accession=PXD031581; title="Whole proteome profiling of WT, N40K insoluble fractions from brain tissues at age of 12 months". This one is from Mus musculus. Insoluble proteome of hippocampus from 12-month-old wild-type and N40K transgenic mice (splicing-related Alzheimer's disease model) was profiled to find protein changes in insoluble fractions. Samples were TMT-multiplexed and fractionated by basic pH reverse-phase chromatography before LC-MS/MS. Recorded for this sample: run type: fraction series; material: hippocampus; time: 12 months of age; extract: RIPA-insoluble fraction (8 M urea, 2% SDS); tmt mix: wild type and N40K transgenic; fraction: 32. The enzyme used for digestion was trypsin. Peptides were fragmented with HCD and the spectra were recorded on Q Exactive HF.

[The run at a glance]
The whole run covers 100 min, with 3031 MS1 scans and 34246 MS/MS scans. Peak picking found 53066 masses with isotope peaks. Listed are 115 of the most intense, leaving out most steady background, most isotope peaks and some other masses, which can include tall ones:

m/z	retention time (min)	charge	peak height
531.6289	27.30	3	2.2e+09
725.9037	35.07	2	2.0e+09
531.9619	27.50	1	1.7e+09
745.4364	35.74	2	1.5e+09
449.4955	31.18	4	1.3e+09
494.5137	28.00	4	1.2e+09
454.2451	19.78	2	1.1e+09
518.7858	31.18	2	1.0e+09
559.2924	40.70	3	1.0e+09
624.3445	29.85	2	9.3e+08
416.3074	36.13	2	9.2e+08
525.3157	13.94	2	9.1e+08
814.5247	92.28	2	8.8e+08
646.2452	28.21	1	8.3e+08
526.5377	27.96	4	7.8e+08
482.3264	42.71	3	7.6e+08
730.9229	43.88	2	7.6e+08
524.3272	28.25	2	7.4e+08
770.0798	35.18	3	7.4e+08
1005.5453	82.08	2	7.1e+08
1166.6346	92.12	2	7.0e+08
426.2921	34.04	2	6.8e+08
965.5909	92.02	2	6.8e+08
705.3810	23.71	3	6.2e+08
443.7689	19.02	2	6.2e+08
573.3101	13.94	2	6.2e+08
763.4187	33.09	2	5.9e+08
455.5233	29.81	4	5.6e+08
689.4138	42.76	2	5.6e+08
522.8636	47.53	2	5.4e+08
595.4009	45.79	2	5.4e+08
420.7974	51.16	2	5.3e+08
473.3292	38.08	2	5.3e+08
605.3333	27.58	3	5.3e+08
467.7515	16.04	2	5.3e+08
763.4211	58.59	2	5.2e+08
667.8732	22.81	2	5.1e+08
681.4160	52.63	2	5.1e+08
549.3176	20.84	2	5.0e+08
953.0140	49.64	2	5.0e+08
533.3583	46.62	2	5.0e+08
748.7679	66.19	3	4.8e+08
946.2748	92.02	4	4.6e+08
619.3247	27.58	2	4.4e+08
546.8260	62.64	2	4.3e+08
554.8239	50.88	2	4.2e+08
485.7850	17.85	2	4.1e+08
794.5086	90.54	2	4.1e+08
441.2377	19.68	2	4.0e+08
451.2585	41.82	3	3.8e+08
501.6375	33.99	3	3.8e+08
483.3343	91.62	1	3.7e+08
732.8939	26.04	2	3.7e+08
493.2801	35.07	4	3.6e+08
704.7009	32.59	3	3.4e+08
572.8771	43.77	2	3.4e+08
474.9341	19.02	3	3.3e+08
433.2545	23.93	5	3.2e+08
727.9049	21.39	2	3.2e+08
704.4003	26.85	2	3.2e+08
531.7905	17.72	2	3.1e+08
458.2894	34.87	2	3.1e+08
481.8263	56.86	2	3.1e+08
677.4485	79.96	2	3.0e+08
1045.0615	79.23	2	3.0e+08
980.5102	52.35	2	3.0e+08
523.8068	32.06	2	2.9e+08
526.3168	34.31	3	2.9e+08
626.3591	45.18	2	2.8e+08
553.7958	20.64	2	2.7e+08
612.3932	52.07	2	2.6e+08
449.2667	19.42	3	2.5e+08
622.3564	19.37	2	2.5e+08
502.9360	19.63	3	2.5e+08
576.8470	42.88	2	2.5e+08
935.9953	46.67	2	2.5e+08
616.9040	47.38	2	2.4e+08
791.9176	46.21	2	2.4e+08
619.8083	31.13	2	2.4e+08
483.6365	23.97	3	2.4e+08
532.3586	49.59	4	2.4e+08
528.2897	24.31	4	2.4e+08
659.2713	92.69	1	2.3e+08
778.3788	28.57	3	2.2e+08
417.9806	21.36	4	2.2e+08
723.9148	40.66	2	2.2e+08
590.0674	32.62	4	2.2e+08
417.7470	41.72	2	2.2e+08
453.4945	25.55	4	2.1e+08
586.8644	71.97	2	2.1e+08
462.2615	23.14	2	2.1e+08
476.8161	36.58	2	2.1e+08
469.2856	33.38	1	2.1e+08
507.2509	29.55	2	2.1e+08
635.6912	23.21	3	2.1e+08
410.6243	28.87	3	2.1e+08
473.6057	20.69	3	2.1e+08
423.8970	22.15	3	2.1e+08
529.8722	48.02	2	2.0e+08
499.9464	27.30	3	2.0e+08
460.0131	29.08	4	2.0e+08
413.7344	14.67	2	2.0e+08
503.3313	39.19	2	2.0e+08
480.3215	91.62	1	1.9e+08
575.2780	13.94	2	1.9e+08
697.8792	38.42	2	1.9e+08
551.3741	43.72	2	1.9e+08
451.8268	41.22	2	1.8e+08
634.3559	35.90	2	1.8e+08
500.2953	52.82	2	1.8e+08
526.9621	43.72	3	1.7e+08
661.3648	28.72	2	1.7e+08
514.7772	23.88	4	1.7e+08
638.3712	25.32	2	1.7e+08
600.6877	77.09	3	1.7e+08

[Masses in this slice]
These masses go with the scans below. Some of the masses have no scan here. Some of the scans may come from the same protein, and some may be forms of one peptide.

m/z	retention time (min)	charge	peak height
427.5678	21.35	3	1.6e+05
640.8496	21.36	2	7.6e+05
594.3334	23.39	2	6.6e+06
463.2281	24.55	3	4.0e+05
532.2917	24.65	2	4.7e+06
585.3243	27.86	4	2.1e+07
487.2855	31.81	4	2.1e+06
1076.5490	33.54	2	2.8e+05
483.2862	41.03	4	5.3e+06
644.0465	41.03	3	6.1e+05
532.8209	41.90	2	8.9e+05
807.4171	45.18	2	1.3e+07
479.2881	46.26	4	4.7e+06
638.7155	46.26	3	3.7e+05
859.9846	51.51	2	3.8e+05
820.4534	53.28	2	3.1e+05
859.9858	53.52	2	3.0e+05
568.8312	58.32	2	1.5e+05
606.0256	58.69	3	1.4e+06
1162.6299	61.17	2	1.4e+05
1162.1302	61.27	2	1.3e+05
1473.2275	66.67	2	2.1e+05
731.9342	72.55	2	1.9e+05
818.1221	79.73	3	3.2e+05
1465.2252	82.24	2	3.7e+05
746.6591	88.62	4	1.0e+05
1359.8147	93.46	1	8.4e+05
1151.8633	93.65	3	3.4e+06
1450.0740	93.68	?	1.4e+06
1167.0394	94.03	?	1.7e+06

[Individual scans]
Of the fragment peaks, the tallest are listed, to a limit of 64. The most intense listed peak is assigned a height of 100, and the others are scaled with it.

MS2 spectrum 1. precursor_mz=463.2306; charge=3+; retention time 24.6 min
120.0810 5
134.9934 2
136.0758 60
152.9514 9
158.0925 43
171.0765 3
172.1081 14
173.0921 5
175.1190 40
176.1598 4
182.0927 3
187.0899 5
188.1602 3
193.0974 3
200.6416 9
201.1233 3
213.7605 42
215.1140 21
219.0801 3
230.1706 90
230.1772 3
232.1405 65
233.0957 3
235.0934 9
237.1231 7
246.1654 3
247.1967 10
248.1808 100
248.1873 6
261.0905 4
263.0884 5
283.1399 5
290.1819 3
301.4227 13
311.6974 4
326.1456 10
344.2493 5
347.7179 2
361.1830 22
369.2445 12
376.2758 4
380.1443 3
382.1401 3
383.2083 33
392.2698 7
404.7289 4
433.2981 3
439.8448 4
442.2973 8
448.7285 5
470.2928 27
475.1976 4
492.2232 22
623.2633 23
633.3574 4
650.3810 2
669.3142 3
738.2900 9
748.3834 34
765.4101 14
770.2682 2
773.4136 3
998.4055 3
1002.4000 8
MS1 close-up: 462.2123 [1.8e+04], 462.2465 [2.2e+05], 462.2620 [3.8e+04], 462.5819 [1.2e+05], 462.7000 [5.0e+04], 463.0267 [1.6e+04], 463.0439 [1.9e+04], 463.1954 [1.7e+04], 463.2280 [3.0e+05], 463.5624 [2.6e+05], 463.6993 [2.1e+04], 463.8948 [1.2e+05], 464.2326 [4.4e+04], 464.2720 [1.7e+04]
Matched peaks: {"175.1190": "y_1 +R", "232.1405": "y_2 +G", "361.1830": "y_3 +E", "492.2232": "y_4 +M", "623.2633": "y_5 +M", "738.2900": "y_6 +D", "1002.4000": "y_8 +TY", "650.3810": "b_3 +[TMT6plex]-RTY", "765.4101": "b_4 +D", "383.2083": "b_4(2+)", "448.7285": "b_5(2+) +M", "158.0925": "y_1-NH3", "215.1140": "y_2-NH3", "475.1976": "y_4-NH3", "470.2928": "b_2-NH3", "633.3574": "b_3-NH3", "748.3834": "b_4-NH3", "233.0957": "internal-ME-CO", "235.0934": "internal-MM-CO", "261.0905": "internal-ME", "263.0884": "internal-MM", "380.1443": "internal-TYD", "136.0758": "imm. Y", "230.1706": "whole tag"}
Proposed peptide: [TMT6plex]-RTYDMMEGR
Certainty: 90%
Source protein: Nuclear receptor corepressor 2 (Ncor2, F8VQL9)

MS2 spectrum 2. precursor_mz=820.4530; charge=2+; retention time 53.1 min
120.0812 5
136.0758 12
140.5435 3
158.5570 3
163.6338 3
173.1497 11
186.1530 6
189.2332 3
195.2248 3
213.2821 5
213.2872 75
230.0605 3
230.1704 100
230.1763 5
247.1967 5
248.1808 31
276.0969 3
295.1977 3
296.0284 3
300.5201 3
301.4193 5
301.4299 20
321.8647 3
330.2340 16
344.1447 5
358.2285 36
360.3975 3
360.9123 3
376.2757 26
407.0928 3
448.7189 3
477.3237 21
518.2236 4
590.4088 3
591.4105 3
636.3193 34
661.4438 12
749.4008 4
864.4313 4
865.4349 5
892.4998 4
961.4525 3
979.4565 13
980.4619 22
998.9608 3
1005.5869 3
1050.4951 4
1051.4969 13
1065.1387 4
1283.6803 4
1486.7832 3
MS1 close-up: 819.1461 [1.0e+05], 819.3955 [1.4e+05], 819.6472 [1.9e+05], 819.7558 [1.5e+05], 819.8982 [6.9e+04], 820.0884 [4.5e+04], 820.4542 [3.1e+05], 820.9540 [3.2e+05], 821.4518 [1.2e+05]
Matched peaks: {"376.2757": "y_1 +K[TMT6plex]", "477.3237": "y_2 +T", "590.4088": "y_3 +I", "661.4438": "y_4 +A", "358.2285": "b_1 +[TMT6plex]-Q", "636.3193": "b_3 +YD", "749.4008": "b_4 +I", "864.4313": "b_5 +D", "979.4565": "b_6 +D", "1050.4951": "b_7 +A", "961.4525": "b_6-H2O", "330.2340": "a_1", "344.1447": "internal-DID", "136.0758": "imm. Y", "230.1704": "whole tag"}
Proposed peptide: [TMT6plex]-QYDIDDAITK[TMT6plex]
Certainty: 99%
Source protein: Plectin (Plec, Q9QXS1)

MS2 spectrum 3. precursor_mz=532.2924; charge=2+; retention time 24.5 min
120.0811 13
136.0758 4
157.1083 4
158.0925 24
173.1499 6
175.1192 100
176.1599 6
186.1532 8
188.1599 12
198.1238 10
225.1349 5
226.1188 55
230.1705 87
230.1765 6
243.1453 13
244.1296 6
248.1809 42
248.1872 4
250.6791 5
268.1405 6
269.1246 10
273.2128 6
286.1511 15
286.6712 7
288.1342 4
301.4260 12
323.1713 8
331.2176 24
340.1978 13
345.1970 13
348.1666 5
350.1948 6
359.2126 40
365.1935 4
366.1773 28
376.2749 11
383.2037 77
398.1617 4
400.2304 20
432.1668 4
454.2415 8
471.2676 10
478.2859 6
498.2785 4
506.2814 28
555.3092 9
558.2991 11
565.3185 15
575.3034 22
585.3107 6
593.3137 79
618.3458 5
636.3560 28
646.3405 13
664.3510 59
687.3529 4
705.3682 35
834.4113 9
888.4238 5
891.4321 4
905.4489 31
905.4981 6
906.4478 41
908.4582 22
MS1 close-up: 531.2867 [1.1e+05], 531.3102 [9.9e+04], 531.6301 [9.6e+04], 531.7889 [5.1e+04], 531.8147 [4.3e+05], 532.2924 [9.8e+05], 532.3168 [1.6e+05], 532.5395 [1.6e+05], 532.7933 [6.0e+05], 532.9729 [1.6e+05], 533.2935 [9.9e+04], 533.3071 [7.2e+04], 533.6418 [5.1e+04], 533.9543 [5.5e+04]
Matched peaks: {"175.1192": "y_1 +R", "400.2304": "y_3 +PQ", "471.2676": "y_4 +A", "558.2991": "y_5 +S", "705.3682": "y_6 +F", "359.2126": "b_1 +[TMT6plex]-E", "506.2814": "b_2 +F", "593.3137": "b_3 +S", "664.3510": "b_4 +A", "157.1083": "y_1-H2O", "158.0925": "y_1-NH3", "286.1511": "y_2-NH3", "383.2037": "y_3-NH3", "454.2415": "y_4-NH3", "687.3529": "y_6-H2O", "575.3034": "b_3-H2O", "646.3405": "b_4-H2O", "331.2176": "a_1", "478.2859": "a_2", "565.3185": "a_3", "636.3560": "a_4", "198.1238": "internal-PQ-CO", "226.1188": "internal-PQ", "120.0811": "imm. F", "230.1705": "whole tag"}
Proposed peptide: [TMT6plex]-EFSAPQR
Certainty: 98%
Source protein: Protocadherin gamma-C5 (Pcdhgc5, Q91XW9)

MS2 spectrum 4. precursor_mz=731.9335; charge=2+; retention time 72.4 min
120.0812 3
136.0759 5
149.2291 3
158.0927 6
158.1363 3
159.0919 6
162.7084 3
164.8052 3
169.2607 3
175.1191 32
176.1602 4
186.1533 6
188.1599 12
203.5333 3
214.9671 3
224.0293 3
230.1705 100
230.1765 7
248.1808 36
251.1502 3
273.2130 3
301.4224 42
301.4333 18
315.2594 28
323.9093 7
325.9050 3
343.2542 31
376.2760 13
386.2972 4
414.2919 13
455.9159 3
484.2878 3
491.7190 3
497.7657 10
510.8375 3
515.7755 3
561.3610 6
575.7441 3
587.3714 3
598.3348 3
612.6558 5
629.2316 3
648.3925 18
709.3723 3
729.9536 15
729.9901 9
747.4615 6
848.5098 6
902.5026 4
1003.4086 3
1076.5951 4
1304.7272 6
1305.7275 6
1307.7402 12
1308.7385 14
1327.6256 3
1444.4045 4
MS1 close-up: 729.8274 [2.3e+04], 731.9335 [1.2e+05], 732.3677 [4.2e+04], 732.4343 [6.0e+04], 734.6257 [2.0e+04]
Matched peaks: {"175.1191": "y_1 +R", "902.5026": "y_8", "343.2542": "b_1 +[TMT6plex]-L", "414.2919": "b_2 +A", "561.3610": "b_3 +F", "648.3925": "b_4 +S", "747.4615": "b_5 +V", "848.5098": "b_6 +T", "1076.5951": "b_8 +NN", "158.0927": "y_1-NH3", "484.2878": "y_4-NH3", "598.3348": "y_5-NH3", "315.2594": "a_1", "386.2972": "a_2", "120.0812": "imm. F", "230.1705": "whole tag"}
Proposed peptide: [TMT6plex]-LAFSVTNNVIR
Certainty: 99%
Source protein: Nucleoporin NUP188 (Nup188, Q6ZQH8)

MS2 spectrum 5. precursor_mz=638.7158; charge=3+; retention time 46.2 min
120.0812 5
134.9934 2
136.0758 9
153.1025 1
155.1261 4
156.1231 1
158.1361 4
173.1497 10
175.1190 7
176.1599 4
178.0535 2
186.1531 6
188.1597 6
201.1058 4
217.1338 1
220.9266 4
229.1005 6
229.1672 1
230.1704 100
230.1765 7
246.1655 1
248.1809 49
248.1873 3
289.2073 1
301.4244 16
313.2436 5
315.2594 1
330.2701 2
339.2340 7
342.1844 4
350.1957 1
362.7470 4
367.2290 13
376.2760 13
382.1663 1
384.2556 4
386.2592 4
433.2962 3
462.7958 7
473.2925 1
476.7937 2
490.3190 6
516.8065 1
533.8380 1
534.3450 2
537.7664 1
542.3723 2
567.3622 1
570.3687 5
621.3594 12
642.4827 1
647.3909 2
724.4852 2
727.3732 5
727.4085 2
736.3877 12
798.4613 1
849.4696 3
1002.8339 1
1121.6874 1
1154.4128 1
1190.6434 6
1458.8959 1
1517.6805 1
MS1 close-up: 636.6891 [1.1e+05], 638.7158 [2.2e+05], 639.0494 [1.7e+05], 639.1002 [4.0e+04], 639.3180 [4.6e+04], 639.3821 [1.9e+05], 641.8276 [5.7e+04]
Matched peaks: {"376.2760": "y_1 +K[TMT6plex]", "490.3190": "y_2 +N", "621.3594": "y_3 +M", "736.3877": "y_4 +D", "849.4696": "y_5 +I", "1190.6434": "y_8 +PML", "367.2290": "b_1 +[TMT6plex]-H", "724.4852": "b_2 +K[TMT6plex]", "362.7470": "b_2(2+)", "476.7937": "b_4(2+) +PM", "647.3909": "b_7(2+) +LID", "473.2925": "y_2-NH3", "339.2340": "a_1", "342.1844": "internal-PML", "230.1704": "whole tag"}
Proposed peptide: [TMT6plex]-HK[TMT6plex]PMLIDMNK[TMT6plex]
Certainty: 99%
Source protein: Plectin (Plec, Q9QXS1)

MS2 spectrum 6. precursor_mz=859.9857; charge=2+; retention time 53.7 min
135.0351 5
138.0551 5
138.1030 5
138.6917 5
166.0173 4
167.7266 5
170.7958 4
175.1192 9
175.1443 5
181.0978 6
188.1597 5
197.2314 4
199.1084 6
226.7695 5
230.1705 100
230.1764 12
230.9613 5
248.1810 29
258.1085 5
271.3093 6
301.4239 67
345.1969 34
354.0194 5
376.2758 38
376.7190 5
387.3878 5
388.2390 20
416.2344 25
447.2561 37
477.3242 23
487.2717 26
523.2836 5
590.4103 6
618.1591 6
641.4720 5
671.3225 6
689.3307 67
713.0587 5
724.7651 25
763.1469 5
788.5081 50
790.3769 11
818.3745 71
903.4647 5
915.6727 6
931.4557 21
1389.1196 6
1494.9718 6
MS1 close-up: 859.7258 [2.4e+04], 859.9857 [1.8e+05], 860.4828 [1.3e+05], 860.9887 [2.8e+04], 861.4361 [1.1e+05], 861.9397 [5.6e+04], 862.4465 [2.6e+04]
Matched peaks: {"376.2758": "y_1 +K[TMT6plex]", "477.3242": "y_2 +T", "590.4103": "y_3 +L", "788.5081": "y_5 +PT", "345.1969": "b_1 +[TMT6plex]-D", "416.2344": "b_2 +A", "487.2717": "b_3 +A", "689.3307": "b_5 +SN[Deamidated]", "818.3745": "b_6 +E", "931.4557": "b_7 +I", "671.3225": "b_5-H2O", "388.2390": "a_2", "790.3769": "a_6", "903.4647": "a_7", "181.0978": "internal-PT-H2O", "199.1084": "internal-PT", "230.1705": "whole tag"}
Proposed peptide: [TMT6plex]-DAASN[Deamidated]EIPTLTK[TMT6plex]
Certainty: 98%
Source protein: Reticulon-4 (Rtn4, Q99P72)

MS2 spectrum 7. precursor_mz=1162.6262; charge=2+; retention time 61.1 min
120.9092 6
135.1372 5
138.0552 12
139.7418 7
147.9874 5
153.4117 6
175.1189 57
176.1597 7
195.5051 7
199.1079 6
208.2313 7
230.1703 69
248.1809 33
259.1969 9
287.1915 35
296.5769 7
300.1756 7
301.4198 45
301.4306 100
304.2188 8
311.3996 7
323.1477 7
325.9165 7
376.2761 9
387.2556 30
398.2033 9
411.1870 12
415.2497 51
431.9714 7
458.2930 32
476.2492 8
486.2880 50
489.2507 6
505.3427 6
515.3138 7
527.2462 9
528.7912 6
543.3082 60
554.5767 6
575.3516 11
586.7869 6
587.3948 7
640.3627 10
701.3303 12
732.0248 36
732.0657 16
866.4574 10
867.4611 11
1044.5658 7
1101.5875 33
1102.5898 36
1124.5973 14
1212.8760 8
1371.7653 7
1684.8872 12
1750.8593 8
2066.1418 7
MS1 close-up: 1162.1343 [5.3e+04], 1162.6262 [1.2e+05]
Matched peaks: {"175.1189": "y_1 +R", "575.3516": "y_5", "1101.5875": "y_10", "287.1915": "b_1 +[TMT6plex]-G", "415.2497": "b_2 +Q", "486.2880": "b_3 +A", "543.3082": "b_4 +G", "640.3627": "b_5 +P", "866.4574": "b_7 +PE", "259.1969": "a_1", "387.2556": "a_2", "458.2930": "a_3", "515.3138": "a_4", "398.2033": "internal-PTAQ", "411.1870": "internal-PPES", "527.2462": "internal-PTAQE", "230.1703": "whole tag", "867.4611": "b_7 M+1", "1102.5898": "y_10 M+1"}
Proposed peptide: [TMT6plex]-GQAGPPESLGVPTAQETSVLR isolated at M+1
Certainty: 45%
Next best: [TMT6plex]-GQAGPPESLGVPTAQ[Deamidated]ETSVLR 15%
A deamidated peptide is hard to tell from a heavier isotope of the unmodified one.
Source protein: Nuclear receptor corepressor 2 (Ncor2, F8VQL9), if the peptide is right

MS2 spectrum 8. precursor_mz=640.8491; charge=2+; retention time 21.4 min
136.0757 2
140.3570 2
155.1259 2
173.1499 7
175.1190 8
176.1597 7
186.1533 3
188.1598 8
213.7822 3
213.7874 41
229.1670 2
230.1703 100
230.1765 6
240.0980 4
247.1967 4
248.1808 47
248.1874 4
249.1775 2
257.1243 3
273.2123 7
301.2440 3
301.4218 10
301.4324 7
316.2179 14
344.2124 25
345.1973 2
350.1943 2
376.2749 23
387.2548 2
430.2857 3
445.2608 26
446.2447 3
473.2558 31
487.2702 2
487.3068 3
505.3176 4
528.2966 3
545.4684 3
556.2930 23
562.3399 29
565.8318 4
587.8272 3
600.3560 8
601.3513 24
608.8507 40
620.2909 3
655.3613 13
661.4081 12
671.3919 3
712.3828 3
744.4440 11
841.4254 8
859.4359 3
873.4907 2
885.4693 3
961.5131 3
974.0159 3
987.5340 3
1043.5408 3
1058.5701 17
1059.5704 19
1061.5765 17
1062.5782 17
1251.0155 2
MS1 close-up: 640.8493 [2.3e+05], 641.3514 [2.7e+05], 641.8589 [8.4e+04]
Matched peaks: {"376.2749": "y_1 +K[TMT6plex]", "505.3176": "y_2 +E", "562.3399": "y_3 +G", "661.4081": "y_4 +V", "344.2124": "b_1 +[TMT6plex]-N", "473.2558": "b_2 +E", "620.2909": "b_3 +M[Oxidation]", "487.3068": "y_2-H2O", "744.4440": "y_5-CH4SO", "873.4907": "y_6-CH4SO", "556.2930": "b_3-CH4SO", "655.3613": "b_4-CH4SO", "712.3828": "b_5-CH4SO", "841.4254": "b_6-CH4SO", "316.2179": "a_1", "445.2608": "a_2", "608.8507": "precursor-CH4SO(2+)", "230.1703": "whole tag"}
Proposed peptide: [TMT6plex]-NEM[Oxidation]VGEK[TMT6plex]
Certainty: 99%
Source protein: Histidine--tRNA ligase, cytoplasmic (Hars1, Q61035)

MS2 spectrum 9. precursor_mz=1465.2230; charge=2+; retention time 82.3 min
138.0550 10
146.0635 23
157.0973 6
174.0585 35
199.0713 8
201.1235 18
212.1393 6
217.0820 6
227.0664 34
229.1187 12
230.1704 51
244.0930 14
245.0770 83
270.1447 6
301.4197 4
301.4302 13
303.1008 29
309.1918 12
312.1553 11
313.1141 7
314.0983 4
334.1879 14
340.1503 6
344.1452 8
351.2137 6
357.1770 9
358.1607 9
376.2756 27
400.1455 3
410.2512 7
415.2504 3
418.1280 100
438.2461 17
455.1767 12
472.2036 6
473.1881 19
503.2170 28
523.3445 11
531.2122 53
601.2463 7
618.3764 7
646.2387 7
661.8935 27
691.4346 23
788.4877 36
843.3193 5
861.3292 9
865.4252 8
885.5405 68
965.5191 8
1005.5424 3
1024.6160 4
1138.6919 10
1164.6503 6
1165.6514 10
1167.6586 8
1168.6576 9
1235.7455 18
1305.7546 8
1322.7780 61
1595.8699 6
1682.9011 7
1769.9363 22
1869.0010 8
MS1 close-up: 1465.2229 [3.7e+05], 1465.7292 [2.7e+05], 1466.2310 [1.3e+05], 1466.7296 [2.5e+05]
Matched peaks: {"376.2756": "y_1 +K[TMT6plex]", "523.3445": "y_2 +F", "691.4346": "y_4 +PA", "788.4877": "y_5 +P", "885.5405": "y_6 +P", "1138.6919": "y_8 +PR", "1235.7455": "y_9 +P", "1322.7780": "y_10 +S", "1595.8699": "y_13 +SAD", "1682.9011": "y_14 +S", "1769.9363": "y_15 +S", "1869.0010": "y_16 +V", "174.0585": "b_1 +[Acetyl]-M", "303.1008": "b_2 +E", "418.1280": "b_3 +D", "531.2122": "b_4 +I", "646.2387": "b_5 +D", "861.3292": "b_7 +QS", "1024.6160": "y_7-NH3", "1305.7546": "y_10-NH3", "843.3193": "b_7-H2O", "146.0635": "a_1", "503.2170": "a_4", "201.1235": "internal-SL", "217.0820": "internal-ED-CO", "227.0664": "internal-ED-H2O", "229.1187": "internal-DI", "244.0930": "internal-DQ", "245.0770": "internal-ED", "340.1503": "internal-EDI-H2O", "344.1452": "internal-DID", "351.2137": "internal-PPR", "357.1770": "internal-IDQ", "358.1607": "internal-EDI", "438.2461": "internal-SPPR", "472.2036": "internal-DIDQ", "473.1881": "internal-EDID", "230.1704": "whole tag"}
Proposed peptide: [Acetyl]-MEDIDQSSLVSSSADSPPRPPPAFK[TMT6plex]
Certainty: 99%
Source protein: Reticulon-4 (Rtn4, Q99P72)

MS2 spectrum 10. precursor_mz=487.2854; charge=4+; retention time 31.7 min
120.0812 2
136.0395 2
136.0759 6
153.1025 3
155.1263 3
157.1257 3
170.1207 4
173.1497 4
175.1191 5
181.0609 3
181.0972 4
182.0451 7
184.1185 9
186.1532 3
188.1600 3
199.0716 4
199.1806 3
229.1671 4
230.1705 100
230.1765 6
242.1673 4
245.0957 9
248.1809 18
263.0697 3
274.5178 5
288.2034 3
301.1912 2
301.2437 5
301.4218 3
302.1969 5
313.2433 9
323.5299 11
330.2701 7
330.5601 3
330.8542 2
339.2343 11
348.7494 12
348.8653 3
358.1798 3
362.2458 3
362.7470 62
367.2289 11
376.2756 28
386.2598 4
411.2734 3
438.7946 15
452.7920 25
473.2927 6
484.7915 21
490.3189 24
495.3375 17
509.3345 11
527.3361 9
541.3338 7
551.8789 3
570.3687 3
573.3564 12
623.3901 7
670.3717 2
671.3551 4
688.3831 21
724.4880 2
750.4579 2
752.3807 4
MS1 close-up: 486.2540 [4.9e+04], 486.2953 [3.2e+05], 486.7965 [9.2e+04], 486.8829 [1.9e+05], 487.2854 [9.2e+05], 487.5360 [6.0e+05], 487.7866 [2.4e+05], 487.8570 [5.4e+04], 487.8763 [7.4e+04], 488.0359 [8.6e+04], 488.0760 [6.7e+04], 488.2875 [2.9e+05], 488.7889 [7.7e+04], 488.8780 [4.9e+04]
Compared with scan 5, this peptide measures about 31.99 Da heavier. Shared peaks include that scan's b_1, b_2, b_2(2+), y_1 and y_2.
Matched peaks: {"376.2756": "y_1 +K[TMT6plex]", "490.3189": "y_2 +N", "752.3807": "y_4 +DM[Oxidation]", "367.2289": "b_1 +[TMT6plex]-H", "184.1185": "b_1(2+)", "724.4880": "b_2 +K[TMT6plex]", "362.7470": "b_2(2+)", "242.1673": "b_2(3+)", "411.2734": "b_3(2+) +P", "274.5178": "b_3(3+)", "484.7915": "b_4(2+) +M[Oxidation]", "323.5299": "b_4(3+)", "541.3338": "b_5(2+) +L", "473.2927": "y_2-NH3", "573.3564": "y_3-CH4SO", "688.3831": "y_4-CH4SO", "339.2343": "a_1", "358.1798": "internal-PM[Oxidation]L", "230.1705": "whole tag"}
Proposed peptide: [TMT6plex]-HK[TMT6plex]PM[Oxidation]LIDM[Oxidation]NK[TMT6plex]
Certainty: 99%
Source protein: Plectin (Plec, Q9QXS1)

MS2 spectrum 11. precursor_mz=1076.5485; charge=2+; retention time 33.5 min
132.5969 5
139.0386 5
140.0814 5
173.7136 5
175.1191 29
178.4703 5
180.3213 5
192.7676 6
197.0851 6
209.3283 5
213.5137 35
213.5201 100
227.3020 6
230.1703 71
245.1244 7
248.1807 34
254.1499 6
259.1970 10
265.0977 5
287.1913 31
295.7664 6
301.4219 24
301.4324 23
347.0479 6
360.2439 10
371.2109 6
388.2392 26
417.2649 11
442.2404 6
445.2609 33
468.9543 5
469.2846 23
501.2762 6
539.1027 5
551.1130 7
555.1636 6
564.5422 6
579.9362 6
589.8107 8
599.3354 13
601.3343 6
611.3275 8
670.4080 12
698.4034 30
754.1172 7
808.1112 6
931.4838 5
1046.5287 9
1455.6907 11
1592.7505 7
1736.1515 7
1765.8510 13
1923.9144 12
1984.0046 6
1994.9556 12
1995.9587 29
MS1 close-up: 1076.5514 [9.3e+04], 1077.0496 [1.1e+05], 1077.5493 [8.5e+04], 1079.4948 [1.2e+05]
Matched peaks: {"175.1191": "y_1 +R", "287.1913": "b_1 +[TMT6plex]-G", "388.2392": "b_2 +T", "445.2609": "b_3 +G", "599.3354": "b_5 +PG", "698.4034": "b_6 +V", "1046.5287": "b_10", "245.1244": "y_2-NH3", "259.1970": "a_1", "360.2439": "a_2", "417.2649": "a_3", "670.4080": "a_6", "254.1499": "internal-PGV", "230.1703": "whole tag"}
Proposed peptide: [TMT6plex]-GTGPGVSSSSVAC[Carbamidomethyl]SQVTVSR
Certainty: 90%
Source protein: NOP protein chaperone 1 (Nopchap1, Q9CX66)

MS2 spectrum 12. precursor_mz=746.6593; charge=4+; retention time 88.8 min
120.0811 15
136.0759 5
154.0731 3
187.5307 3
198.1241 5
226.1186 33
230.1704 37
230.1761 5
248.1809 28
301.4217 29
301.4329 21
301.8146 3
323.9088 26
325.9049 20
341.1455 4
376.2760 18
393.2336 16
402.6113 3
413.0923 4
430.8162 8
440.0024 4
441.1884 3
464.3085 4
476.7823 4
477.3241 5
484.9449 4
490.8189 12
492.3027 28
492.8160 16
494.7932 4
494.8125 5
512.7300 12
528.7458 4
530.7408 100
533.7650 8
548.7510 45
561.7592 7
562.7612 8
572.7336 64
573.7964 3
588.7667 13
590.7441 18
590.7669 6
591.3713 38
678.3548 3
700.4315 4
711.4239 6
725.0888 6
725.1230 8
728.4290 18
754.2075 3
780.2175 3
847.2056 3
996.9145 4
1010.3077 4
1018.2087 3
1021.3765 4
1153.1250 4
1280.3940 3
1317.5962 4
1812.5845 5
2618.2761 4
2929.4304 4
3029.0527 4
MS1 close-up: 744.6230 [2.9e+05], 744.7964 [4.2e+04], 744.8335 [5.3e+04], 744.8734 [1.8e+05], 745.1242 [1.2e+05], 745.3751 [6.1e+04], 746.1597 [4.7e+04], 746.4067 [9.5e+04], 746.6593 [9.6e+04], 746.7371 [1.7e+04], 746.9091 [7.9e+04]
Matched peaks: {"376.2760": "y_1 +K[TMT6plex]", "477.3241": "y_2 +T", "711.4239": "y_4 +SF", "393.2336": "b_1 +[TMT6plex]-Y", "492.3027": "b_2 +V", "591.3713": "b_3 +V", "728.4290": "b_4 +H", "464.3085": "a_2", "700.4315": "a_4", "120.0811": "imm. F", "136.0759": "imm. Y", "230.1704": "whole tag"}
Proposed peptide: [TMT6plex]-YVVHPQISALNADRWYQSFTK[TMT6plex] isolated at M+2
Certainty: 85%
Source protein: Large ribosomal subunit protein mL65 (Mrps30, Q9D0G0)

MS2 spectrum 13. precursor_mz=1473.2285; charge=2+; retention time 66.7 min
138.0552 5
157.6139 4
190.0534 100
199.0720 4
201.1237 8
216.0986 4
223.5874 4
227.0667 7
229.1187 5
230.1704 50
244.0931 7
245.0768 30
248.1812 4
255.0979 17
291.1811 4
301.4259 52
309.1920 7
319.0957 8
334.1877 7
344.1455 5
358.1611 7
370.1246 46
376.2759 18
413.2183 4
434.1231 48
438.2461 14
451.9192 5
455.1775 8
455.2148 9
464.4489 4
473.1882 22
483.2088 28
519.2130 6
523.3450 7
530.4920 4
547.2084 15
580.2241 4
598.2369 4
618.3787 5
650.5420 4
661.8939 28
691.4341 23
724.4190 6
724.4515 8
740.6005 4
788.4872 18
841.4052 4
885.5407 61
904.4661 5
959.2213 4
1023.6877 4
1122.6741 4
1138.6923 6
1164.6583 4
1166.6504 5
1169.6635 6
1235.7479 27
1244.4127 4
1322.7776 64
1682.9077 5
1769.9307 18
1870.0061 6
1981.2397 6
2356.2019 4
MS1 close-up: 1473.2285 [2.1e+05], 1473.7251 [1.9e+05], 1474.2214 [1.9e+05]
Relative to scan 9, the neutral mass is about 16.01 Da heavier. Recurring here: that scan's y_4, y_5, y_6, y_8, y_9, y_10, y_14 and y_15.
Matched peaks: {"376.2759": "y_1 +K[TMT6plex]", "523.3450": "y_2 +F", "691.4341": "y_4 +PA", "788.4872": "y_5 +P", "885.5407": "y_6 +P", "1138.6923": "y_8 +PR", "1235.7479": "y_9 +P", "1322.7776": "y_10 +S", "1682.9077": "y_14", "1769.9307": "y_15 +S", "190.0534": "b_1 +[Acetyl]-M[Oxidation]", "319.0957": "b_2 +E", "434.1231": "b_3 +D", "547.2084": "b_4 +I", "255.0979": "b_2-CH4SO", "370.1246": "b_3-CH4SO", "483.2088": "b_4-CH4SO", "598.2369": "b_5-CH4SO", "519.2130": "a_4", "201.1237": "internal-SL", "216.0986": "internal-QS", "227.0667": "internal-ED-H2O", "229.1187": "internal-DI", "244.0931": "internal-DQ", "245.0768": "internal-ED", "344.1455": "internal-DID", "358.1611": "internal-EDI", "413.2183": "internal-PPAF", "438.2461": "internal-SPPR", "473.1882": "internal-EDID", "230.1704": "whole tag"}
Proposed peptide: [Acetyl]-M[Oxidation]EDIDQSSLVSSSADSPPRPPPAFK[TMT6plex]
Certainty: 99%
Source protein: Reticulon-4 (Rtn4, Q99P72)

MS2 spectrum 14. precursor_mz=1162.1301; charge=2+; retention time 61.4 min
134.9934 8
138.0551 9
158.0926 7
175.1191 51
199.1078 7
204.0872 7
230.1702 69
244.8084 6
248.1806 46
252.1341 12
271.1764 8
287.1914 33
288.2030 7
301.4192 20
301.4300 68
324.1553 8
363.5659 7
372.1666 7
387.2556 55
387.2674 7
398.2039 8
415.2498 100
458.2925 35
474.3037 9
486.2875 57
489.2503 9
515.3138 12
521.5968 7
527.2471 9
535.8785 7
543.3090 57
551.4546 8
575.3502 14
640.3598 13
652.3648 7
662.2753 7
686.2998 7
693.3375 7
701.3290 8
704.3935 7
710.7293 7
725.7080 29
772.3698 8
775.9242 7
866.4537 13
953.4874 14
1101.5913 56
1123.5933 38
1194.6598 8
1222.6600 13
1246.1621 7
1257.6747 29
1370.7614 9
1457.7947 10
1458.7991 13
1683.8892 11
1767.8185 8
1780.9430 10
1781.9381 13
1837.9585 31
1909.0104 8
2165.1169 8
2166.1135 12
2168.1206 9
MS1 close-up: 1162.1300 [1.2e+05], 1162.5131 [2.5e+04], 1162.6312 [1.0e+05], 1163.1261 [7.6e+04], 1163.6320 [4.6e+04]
Matched peaks: {"175.1191": "y_1 +R", "288.2030": "y_2 +L", "387.2674": "y_3 +V", "474.3037": "y_4 +S", "575.3502": "y_5 +T", "704.3935": "y_6 +E", "1101.5913": "y_10", "1257.6747": "y_12 +GV", "1370.7614": "y_13 +L", "1457.7947": "y_14 +S", "1683.8892": "y_16 +PE", "1780.9430": "y_17 +P", "1837.9585": "y_18 +G", "1909.0104": "y_19 +A", "287.1914": "b_1 +[TMT6plex]-G", "415.2498": "b_2 +Q", "486.2875": "b_3 +A", "543.3090": "b_4 +G", "640.3598": "b_5 +P", "866.4537": "b_7 +PE", "953.4874": "b_8 +S", "1123.5933": "b_10 +LG", "1222.6600": "b_11 +V", "158.0926": "y_1-NH3", "271.1764": "y_2-NH3", "387.2556": "a_2", "458.2925": "a_3", "515.3138": "a_4", "1194.6598": "a_11", "199.1078": "internal-PT", "252.1341": "internal-GPP", "324.1553": "internal-PPE", "398.2039": "internal-PTAQ", "527.2471": "internal-PTAQE", "230.1702": "whole tag", "1458.7991": "y_14 M+1", "1781.9381": "y_17 M+1"}
Proposed peptide: [TMT6plex]-GQAGPPESLGVPTAQETSVLR
Certainty: 99%
Source protein: Nuclear receptor corepressor 2 (Ncor2, F8VQL9)

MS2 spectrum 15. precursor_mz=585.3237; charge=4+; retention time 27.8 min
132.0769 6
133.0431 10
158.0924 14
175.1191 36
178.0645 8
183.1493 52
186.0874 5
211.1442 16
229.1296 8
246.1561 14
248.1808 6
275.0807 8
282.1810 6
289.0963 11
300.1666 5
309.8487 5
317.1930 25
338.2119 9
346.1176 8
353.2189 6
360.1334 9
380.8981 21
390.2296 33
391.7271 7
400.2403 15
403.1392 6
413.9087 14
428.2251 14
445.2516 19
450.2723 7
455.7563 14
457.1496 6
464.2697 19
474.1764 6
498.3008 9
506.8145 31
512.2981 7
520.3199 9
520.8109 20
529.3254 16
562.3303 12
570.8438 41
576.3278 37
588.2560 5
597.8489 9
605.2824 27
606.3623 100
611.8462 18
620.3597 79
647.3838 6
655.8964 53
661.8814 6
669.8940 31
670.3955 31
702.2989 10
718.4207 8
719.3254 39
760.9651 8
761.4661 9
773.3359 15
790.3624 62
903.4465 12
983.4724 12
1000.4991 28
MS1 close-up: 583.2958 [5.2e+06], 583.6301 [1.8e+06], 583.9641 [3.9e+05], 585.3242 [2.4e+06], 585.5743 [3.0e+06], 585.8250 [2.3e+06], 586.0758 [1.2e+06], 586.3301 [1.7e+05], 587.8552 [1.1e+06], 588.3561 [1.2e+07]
Matched peaks: {"175.1191": "y_1 +R", "246.1561": "y_2 +A", "317.1930": "y_3 +A", "445.2516": "y_4 +Q", "605.2824": "y_5 +C[Carbamidomethyl]", "719.3254": "y_6 +N", "790.3624": "y_7 +A", "903.4465": "y_8 +I", "1000.4991": "y_9 +P", "400.2403": "b_4(2+)", "464.2697": "b_5(2+) +Q", "309.8487": "b_5(3+)", "520.8109": "b_6(2+) +I", "390.2296": "b_7(3+) +Q", "620.3597": "b_8(2+) +A", "413.9087": "b_8(3+)", "669.8940": "b_9(2+) +V", "718.4207": "b_10(2+) +P", "158.0924": "y_1-NH3", "229.1296": "y_2-NH3", "300.1666": "y_3-NH3", "428.2251": "y_4-NH3", "588.2560": "y_5-NH3", "702.2989": "y_6-NH3", "773.3359": "y_7-NH3", "983.4724": "y_9-NH3", "391.7271": "b_4-NH3(2+)", "455.7563": "b_5-NH3(2+)", "512.2981": "b_6-NH3(2+)", "576.3278": "b_7-NH3(2+)", "611.8462": "b_8-NH3(2+)", "183.1493": "internal-PI-CO", "186.0874": "internal-AN", "211.1442": "internal-PI", "275.0807": "internal-NC[Carbamidomethyl]", "282.1810": "internal-PIA", "289.0963": "internal-C[Carbamidomethyl]Q", "346.1176": "internal-ANC[Carbamidomethyl]", "360.1334": "internal-C[Carbamidomethyl]QA", "403.1392": "internal-NC[Carbamidomethyl]Q", "474.1764": "internal-ANC[Carbamidomethyl]Q", "133.0431": "imm. C(cam)", "670.3955": "b_9(2+) M+1"}
Proposed peptide: [TMT6plex]-RRQEQIQAVPIANC[Carbamidomethyl]QAAR
Certainty: 99%
Source protein: Plectin (Plec, Q9QXS1)

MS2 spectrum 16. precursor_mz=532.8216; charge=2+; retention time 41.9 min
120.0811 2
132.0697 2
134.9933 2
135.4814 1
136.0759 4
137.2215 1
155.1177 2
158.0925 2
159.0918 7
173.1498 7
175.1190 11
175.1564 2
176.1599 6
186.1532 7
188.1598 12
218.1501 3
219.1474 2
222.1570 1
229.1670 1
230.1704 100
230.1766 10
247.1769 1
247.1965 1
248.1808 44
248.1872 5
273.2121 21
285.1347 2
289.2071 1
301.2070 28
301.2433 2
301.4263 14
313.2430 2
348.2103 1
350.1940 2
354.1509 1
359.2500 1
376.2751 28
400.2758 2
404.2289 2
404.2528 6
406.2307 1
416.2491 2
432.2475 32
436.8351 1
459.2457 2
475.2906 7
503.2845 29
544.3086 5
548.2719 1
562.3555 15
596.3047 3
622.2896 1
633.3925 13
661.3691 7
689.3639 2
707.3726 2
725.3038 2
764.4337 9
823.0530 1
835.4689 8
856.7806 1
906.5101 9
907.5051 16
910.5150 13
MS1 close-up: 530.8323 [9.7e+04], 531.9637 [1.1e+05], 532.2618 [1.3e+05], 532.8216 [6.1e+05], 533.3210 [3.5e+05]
Matched peaks: nothing assigned
Proposed peptide: unknown

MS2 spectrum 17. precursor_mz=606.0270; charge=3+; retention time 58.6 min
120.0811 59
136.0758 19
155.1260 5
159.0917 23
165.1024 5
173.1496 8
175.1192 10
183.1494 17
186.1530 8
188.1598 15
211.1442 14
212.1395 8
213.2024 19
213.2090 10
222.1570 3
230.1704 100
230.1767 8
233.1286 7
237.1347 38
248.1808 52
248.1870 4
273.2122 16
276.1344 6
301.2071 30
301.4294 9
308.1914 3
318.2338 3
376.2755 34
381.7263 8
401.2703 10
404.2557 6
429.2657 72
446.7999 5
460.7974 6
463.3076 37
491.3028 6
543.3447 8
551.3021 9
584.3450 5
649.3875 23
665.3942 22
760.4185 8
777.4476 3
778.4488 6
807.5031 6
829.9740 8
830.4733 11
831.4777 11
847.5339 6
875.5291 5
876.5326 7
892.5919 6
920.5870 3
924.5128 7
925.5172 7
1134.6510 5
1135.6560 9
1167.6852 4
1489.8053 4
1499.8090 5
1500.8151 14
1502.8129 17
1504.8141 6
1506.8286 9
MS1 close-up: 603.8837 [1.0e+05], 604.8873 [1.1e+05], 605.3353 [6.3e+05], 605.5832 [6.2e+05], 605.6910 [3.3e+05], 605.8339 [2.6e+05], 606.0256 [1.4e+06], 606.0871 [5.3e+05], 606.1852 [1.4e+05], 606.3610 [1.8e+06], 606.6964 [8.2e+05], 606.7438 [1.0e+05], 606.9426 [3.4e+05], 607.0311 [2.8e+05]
Matched peaks: {"376.2755": "y_1 +K[TMT6plex]", "463.3076": "y_2 +S", "649.3875": "y_3 +W", "777.4476": "y_4 +Q", "924.5128": "y_5 +F", "1134.6510": "y_7 +PL", "301.2071": "b_1 +[TMT6plex]-A", "429.2657": "b_2 +Q", "1167.6852": "b_8", "584.3450": "b_8(2+)", "760.4185": "y_4-NH3", "665.3942": "b_4-NH3", "381.7263": "b_5-NH3(2+)", "875.5291": "b_6-NH3", "273.2122": "a_1", "401.2703": "a_2", "183.1494": "internal-PL-CO", "211.1442": "internal-PL", "276.1344": "internal-FQ", "120.0811": "imm. F", "159.0917": "imm. W", "230.1704": "whole tag", "925.5172": "y_5 M+1"}
Proposed peptide: [TMT6plex]-AQPRPLFQWSK[TMT6plex]
Certainty: 99%
Source protein: Serine/threonine-protein kinase 32C (Stk32c, Q8QZV4)

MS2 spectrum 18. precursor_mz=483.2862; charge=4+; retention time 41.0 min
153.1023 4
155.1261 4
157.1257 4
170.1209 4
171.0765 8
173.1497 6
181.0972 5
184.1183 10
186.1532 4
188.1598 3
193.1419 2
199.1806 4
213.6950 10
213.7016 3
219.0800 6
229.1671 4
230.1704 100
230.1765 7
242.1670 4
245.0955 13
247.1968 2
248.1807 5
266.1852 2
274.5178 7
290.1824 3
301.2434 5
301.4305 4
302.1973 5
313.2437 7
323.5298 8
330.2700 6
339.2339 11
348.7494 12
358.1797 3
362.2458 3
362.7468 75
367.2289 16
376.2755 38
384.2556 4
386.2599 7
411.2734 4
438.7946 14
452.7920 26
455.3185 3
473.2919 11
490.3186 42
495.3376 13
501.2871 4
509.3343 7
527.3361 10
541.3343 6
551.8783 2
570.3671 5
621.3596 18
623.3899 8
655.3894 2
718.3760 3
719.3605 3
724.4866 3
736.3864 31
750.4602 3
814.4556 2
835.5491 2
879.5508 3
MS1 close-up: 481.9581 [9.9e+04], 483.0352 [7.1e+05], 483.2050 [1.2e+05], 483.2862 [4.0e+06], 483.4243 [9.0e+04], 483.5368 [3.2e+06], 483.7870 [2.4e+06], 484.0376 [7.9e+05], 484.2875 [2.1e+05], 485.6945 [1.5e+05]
Relative to scan 10, the neutral mass is about 16.00 Da lighter. Recurring here: scan 10's b_2(2+), b_2(3+), b_3(2+), b_3(3+), b_4(3+), b_5(2+), y_1 and y_2. Shifted by that mass: scan 10's y_4 to 736.3864.
Matched peaks: {"376.2755": "y_1 +K[TMT6plex]", "490.3186": "y_2 +N", "621.3596": "y_3 +M", "736.3864": "y_4 +D", "367.2289": "b_1 +[TMT6plex]-H", "184.1183": "b_1(2+)", "724.4866": "b_2 +K[TMT6plex]", "362.7468": "b_2(2+)", "242.1670": "b_2(3+)", "411.2734": "b_3(2+) +P", "274.5178": "b_3(3+)", "323.5298": "b_4(3+) +M[Oxidation]", "541.3343": "b_5(2+) +L", "655.3894": "b_7(2+) +ID", "473.2919": "y_2-NH3", "718.3760": "y_4-H2O", "719.3605": "y_4-NH3", "339.2339": "a_1", "245.0955": "internal-PM[Oxidation]", "358.1797": "internal-PM[Oxidation]L", "455.3185": "internal-K[TMT6plex]P", "230.1704": "whole tag"}
Proposed peptide: [TMT6plex]-HK[TMT6plex]PM[Oxidation]LIDMNK[TMT6plex]
Certainty: 99%
Source protein: Plectin (Plec, Q9QXS1)

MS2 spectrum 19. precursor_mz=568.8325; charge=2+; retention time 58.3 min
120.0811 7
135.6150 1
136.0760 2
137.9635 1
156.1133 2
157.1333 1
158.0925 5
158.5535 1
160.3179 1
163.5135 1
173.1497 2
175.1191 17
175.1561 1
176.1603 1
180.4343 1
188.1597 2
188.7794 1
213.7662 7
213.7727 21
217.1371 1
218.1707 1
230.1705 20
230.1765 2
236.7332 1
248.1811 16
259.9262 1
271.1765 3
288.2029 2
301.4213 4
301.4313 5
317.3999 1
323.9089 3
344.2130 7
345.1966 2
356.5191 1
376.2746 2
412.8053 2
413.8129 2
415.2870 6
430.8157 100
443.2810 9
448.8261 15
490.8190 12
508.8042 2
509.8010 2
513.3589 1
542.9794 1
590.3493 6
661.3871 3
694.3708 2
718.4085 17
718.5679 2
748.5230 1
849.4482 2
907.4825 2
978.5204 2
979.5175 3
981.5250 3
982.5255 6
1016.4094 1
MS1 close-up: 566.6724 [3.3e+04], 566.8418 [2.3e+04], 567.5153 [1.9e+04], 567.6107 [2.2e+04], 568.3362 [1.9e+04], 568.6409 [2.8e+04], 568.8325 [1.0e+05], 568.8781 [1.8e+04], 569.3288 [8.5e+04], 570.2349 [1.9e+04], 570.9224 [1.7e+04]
Matched peaks: {"175.1191": "y_1 +R", "288.2029": "y_2 +I", "694.3708": "y_6", "344.2130": "b_1 +[TMT6plex]-N", "443.2810": "b_2 +V", "590.3493": "b_3 +F", "661.3871": "b_4 +A", "718.4085": "b_5 +G", "849.4482": "b_6 +M", "158.0925": "y_1-NH3", "271.1765": "y_2-NH3", "415.2870": "a_2", "120.0811": "imm. F", "230.1705": "whole tag"}
Proposed peptide: [TMT6plex]-NVFAGMIR
Certainty: 90%
Source protein: Leucine-rich repeat transmembrane neuronal protein 3 (Lrrtm3, Q8BZ81)

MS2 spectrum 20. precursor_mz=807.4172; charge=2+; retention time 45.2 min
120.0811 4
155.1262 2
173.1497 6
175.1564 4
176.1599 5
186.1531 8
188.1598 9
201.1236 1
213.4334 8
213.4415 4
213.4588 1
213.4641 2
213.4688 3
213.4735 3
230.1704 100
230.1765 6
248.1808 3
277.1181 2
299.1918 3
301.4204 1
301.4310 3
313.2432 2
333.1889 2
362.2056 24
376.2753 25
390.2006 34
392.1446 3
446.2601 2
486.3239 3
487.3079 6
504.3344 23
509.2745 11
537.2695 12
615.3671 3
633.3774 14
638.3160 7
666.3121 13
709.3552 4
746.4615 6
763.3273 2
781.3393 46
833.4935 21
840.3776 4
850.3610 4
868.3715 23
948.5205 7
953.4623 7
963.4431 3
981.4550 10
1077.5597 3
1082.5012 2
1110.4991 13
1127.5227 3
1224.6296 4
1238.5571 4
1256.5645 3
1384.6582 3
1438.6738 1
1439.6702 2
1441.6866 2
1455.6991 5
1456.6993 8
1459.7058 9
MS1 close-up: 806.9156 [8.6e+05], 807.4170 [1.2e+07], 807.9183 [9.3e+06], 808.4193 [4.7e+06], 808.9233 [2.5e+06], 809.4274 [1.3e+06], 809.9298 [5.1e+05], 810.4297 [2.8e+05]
Matched peaks: {"376.2753": "y_1 +K[TMT6plex]", "504.3344": "y_2 +Q", "633.3774": "y_3 +E", "746.4615": "y_4 +L", "833.4935": "y_5 +S", "948.5205": "y_6 +D", "1077.5597": "y_7 +E", "1224.6296": "y_8 +F", "390.2006": "b_1 +[TMT6plex]-C[Carbamidomethyl]", "537.2695": "b_2 +F", "666.3121": "b_3 +E", "781.3393": "b_4 +D", "868.3715": "b_5 +S", "981.4550": "b_6 +L", "1110.4991": "b_7 +E", "1238.5571": "b_8 +Q", "486.3239": "y_2-H2O", "487.3079": "y_2-NH3", "615.3671": "y_3-H2O", "763.3273": "b_4-H2O", "850.3610": "b_5-H2O", "963.4431": "b_6-H2O", "362.2056": "a_1", "509.2745": "a_2", "638.3160": "a_3", "840.3776": "a_5", "953.4623": "a_6", "1082.5012": "a_7", "201.1236": "internal-SL", "277.1181": "internal-FE", "392.1446": "internal-FED", "120.0811": "imm. F", "230.1704": "whole tag"}
Proposed peptide: [TMT6plex]-C[Carbamidomethyl]FEDSLEQK[TMT6plex]
Certainty: 99%
Source protein: Reticulon-4 (Rtn4, Q99P72)

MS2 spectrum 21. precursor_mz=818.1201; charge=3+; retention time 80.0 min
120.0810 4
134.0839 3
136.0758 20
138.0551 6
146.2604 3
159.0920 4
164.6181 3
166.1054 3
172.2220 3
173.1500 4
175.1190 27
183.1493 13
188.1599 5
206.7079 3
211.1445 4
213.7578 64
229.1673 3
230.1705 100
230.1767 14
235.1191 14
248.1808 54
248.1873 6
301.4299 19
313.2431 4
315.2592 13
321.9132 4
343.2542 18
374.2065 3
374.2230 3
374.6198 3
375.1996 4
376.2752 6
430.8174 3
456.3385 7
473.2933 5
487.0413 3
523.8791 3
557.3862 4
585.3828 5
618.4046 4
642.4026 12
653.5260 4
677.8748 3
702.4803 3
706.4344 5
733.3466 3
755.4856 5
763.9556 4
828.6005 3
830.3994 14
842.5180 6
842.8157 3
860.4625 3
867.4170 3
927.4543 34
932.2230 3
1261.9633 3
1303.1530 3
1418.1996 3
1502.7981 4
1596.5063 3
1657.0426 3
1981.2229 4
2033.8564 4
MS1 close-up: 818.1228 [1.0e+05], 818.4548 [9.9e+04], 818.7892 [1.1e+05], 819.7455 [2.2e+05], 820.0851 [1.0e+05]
Matched peaks: {"175.1190": "y_1 +R", "375.1996": "y_3 +AE", "733.3466": "y_7", "830.3994": "y_8 +P", "927.4543": "y_9 +P", "343.2542": "b_1 +[TMT6plex]-L", "456.3385": "b_2 +L", "585.3828": "b_3 +E", "642.4026": "b_4 +G", "755.4856": "b_5 +L", "842.5180": "b_6 +S", "315.2592": "a_1", "557.3862": "a_3", "136.0758": "imm. Y", "230.1705": "whole tag"}
Proposed peptide: [TMT6plex]-LLEGLSYYK[TMT6plex]PPSPSSAER
Certainty: 99%
Source protein: Nucleoporin NUP188 (Nup188, Q6ZQH8)

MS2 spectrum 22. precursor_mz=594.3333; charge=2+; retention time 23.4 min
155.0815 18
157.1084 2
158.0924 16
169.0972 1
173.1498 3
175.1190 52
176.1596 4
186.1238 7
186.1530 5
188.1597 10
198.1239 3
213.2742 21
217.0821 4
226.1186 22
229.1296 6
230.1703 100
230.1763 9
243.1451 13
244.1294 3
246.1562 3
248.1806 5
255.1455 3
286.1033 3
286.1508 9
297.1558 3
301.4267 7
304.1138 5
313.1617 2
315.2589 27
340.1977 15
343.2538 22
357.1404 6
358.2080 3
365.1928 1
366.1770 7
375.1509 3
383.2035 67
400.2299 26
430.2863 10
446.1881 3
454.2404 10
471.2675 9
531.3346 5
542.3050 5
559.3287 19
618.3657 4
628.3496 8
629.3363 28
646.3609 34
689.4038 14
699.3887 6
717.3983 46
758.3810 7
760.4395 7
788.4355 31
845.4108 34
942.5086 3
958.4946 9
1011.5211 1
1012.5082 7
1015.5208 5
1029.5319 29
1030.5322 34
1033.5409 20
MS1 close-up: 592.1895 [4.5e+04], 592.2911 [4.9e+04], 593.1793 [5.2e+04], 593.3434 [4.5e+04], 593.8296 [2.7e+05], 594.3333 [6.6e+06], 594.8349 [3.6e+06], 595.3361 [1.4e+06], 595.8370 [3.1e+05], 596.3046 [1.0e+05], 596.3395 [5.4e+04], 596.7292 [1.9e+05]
Matched peaks: {"175.1190": "y_1 +R", "246.1562": "y_2 +A", "400.2299": "y_4 +PG", "471.2675": "y_5 +A", "542.3050": "y_6 +A", "629.3363": "y_7 +S", "758.3810": "y_8 +E", "845.4108": "y_9 +S", "343.2538": "b_1 +[TMT6plex]-I", "430.2863": "b_2 +S", "559.3287": "b_3 +E", "646.3609": "b_4 +S", "717.3983": "b_5 +A", "788.4355": "b_6 +A", "942.5086": "b_8 +PG", "157.1084": "y_1-H2O", "158.0924": "y_1-NH3", "229.1296": "y_2-NH3", "286.1508": "y_3-NH3", "383.2035": "y_4-NH3", "454.2404": "y_5-NH3", "628.3496": "b_4-H2O", "699.3887": "b_5-H2O", "315.2589": "a_1", "531.3346": "a_3", "618.3657": "a_4", "689.4038": "a_5", "760.4395": "a_6", "155.0815": "internal-PG", "169.0972": "internal-AP", "217.0821": "internal-SE", "226.1186": "internal-APG", "286.1033": "internal-SES-H2O", "297.1558": "internal-AAPG", "304.1138": "internal-SES", "375.1509": "internal-SESA", "230.1703": "whole tag"}
Proposed peptide: [TMT6plex]-ISESAAPGAR
Certainty: 99%
Source protein: Protocadherin gamma-C5 (Pcdhgc5, Q91XW9)

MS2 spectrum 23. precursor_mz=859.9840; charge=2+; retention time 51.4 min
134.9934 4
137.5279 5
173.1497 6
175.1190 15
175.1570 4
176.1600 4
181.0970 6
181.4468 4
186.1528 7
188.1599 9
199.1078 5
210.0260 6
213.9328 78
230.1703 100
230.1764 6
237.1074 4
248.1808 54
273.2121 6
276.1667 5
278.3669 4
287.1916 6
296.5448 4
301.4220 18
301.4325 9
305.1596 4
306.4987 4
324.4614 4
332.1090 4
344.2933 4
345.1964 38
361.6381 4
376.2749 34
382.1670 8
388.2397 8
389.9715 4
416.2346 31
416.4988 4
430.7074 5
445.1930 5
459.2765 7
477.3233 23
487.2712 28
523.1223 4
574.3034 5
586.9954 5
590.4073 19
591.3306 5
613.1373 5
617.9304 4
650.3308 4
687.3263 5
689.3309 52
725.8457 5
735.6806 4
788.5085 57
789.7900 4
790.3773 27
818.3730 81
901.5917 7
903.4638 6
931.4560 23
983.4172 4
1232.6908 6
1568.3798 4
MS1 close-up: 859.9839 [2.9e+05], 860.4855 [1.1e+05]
Same precursor as scan 6, but 2 min earlier. Recurring here: scan 6's b_3, b_5, b_6, b_7, y_1, y_2, y_3 and y_5.
Matched peaks: {"376.2749": "y_1 +K[TMT6plex]", "477.3233": "y_2 +T", "590.4073": "y_3 +L", "788.5085": "y_5 +PT", "901.5917": "y_6 +I", "1232.6908": "y_9 +SN[Deamidated]E", "345.1964": "b_1 +[TMT6plex]-D", "416.2346": "b_2 +A", "487.2712": "b_3 +A", "574.3034": "b_4 +S", "689.3309": "b_5 +N[Deamidated]", "818.3730": "b_6 +E", "931.4560": "b_7 +I", "388.2397": "a_2", "459.2765": "a_3", "790.3773": "a_6", "903.4638": "a_7", "181.0970": "internal-PT-H2O", "199.1078": "internal-PT", "332.1090": "internal-SN[Deamidated]E", "445.1930": "internal-SN[Deamidated]EI", "230.1703": "whole tag"}
Proposed peptide: [TMT6plex]-DAASN[Deamidated]EIPTLTK[TMT6plex]
Certainty: 99%
Source protein: Reticulon-4 (Rtn4, Q99P72)

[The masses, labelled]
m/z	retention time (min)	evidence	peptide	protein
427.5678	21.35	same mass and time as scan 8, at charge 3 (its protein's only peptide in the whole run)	[TMT6plex]-NEM[Oxidation]VGEK[TMT6plex]	Hars1 (rests on one peptide)
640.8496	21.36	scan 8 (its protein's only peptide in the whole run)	[TMT6plex]-NEM[Oxidation]VGEK[TMT6plex]	Hars1 (rests on one peptide)
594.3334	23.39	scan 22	[TMT6plex]-ISESAAPGAR	Pcdhgc5
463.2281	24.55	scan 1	[TMT6plex]-RTYDMMEGR	Ncor2
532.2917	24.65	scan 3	[TMT6plex]-EFSAPQR	Pcdhgc5
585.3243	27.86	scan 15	[TMT6plex]-RRQEQIQAVPIANC[Carbamidomethyl]QAAR	Plec
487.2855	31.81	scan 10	[TMT6plex]-HK[TMT6plex]PM[Oxidation]LIDM[Oxidation]NK[TMT6plex]	Plec
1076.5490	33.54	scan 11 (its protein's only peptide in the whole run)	[TMT6plex]-GTGPGVSSSSVAC[Carbamidomethyl]SQVTVSR	Nopchap1 (rests on one peptide)
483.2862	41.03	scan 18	[TMT6plex]-HK[TMT6plex]PM[Oxidation]LIDMNK[TMT6plex]	Plec
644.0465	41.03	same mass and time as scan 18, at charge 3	[TMT6plex]-HK[TMT6plex]PM[Oxidation]LIDMNK[TMT6plex]	Plec
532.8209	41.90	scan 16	unknown	-
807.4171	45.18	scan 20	[TMT6plex]-C[Carbamidomethyl]FEDSLEQK[TMT6plex]	Rtn4
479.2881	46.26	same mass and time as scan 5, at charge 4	[TMT6plex]-HK[TMT6plex]PMLIDMNK[TMT6plex]	Plec
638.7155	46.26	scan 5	[TMT6plex]-HK[TMT6plex]PMLIDMNK[TMT6plex]	Plec
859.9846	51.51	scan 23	[TMT6plex]-DAASN[Deamidated]EIPTLTK[TMT6plex]	Rtn4
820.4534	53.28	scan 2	[TMT6plex]-QYDIDDAITK[TMT6plex]	Plec
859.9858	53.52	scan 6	[TMT6plex]-DAASN[Deamidated]EIPTLTK[TMT6plex]	Rtn4
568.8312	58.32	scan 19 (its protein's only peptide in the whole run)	[TMT6plex]-NVFAGMIR	Lrrtm3 (rests on one peptide)
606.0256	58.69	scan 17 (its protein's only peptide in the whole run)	[TMT6plex]-AQPRPLFQWSK[TMT6plex]	Stk32c (rests on one peptide)
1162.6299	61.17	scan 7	[TMT6plex]-GQAGPPESLGVPTAQETSVLR isolated at M+1 (only a guess)	Ncor2, if the peptide is right
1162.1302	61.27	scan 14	[TMT6plex]-GQAGPPESLGVPTAQETSVLR	Ncor2
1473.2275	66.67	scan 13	[Acetyl]-M[Oxidation]EDIDQSSLVSSSADSPPRPPPAFK[TMT6plex]	Rtn4
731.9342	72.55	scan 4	[TMT6plex]-LAFSVTNNVIR	Nup188
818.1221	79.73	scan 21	[TMT6plex]-LLEGLSYYK[TMT6plex]PPSPSSAER	Nup188
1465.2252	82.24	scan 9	[Acetyl]-MEDIDQSSLVSSSADSPPRPPPAFK[TMT6plex]	Rtn4
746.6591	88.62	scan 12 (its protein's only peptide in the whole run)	[TMT6plex]-YVVHPQISALNADRWYQSFTK[TMT6plex] isolated at M+2	Mrps30 (rests on one peptide)
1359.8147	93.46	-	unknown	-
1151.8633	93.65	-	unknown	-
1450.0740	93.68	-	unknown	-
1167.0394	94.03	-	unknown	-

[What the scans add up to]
- Scans 1 and 14: 2 peptides of Nuclear receptor corepressor 2 (Ncor2, F8VQL9). These scans cover residues 1182-1202 and 1313-1321 of its 2507 residues. Scan 7 may belong here too.
- Scans 2, 5, 10, 15 and 18: 3 peptides of Plectin (Plec, Q9QXS1). These scans cover residues 348-357, 1373-1390 and 4346-4355 of its 4691 residues.
- Scans 3 and 22: 2 peptides of Protocadherin gamma-C5 (Pcdhgc5, Q91XW9). These scans cover residues 142-151 and 572-578 of its 944 residues.
- Scans 4 and 21: 2 peptides of Nucleoporin NUP188 (Nup188, Q6ZQH8). These scans cover residues 43-60 and 816-826 of its 1759 residues.
- Scans 6, 9, 13, 20 and 23: 3 peptides of Reticulon-4 (Rtn4, Q99P72). These scans cover residues 1-25, 404-412 and 789-800 of its 1162 residues.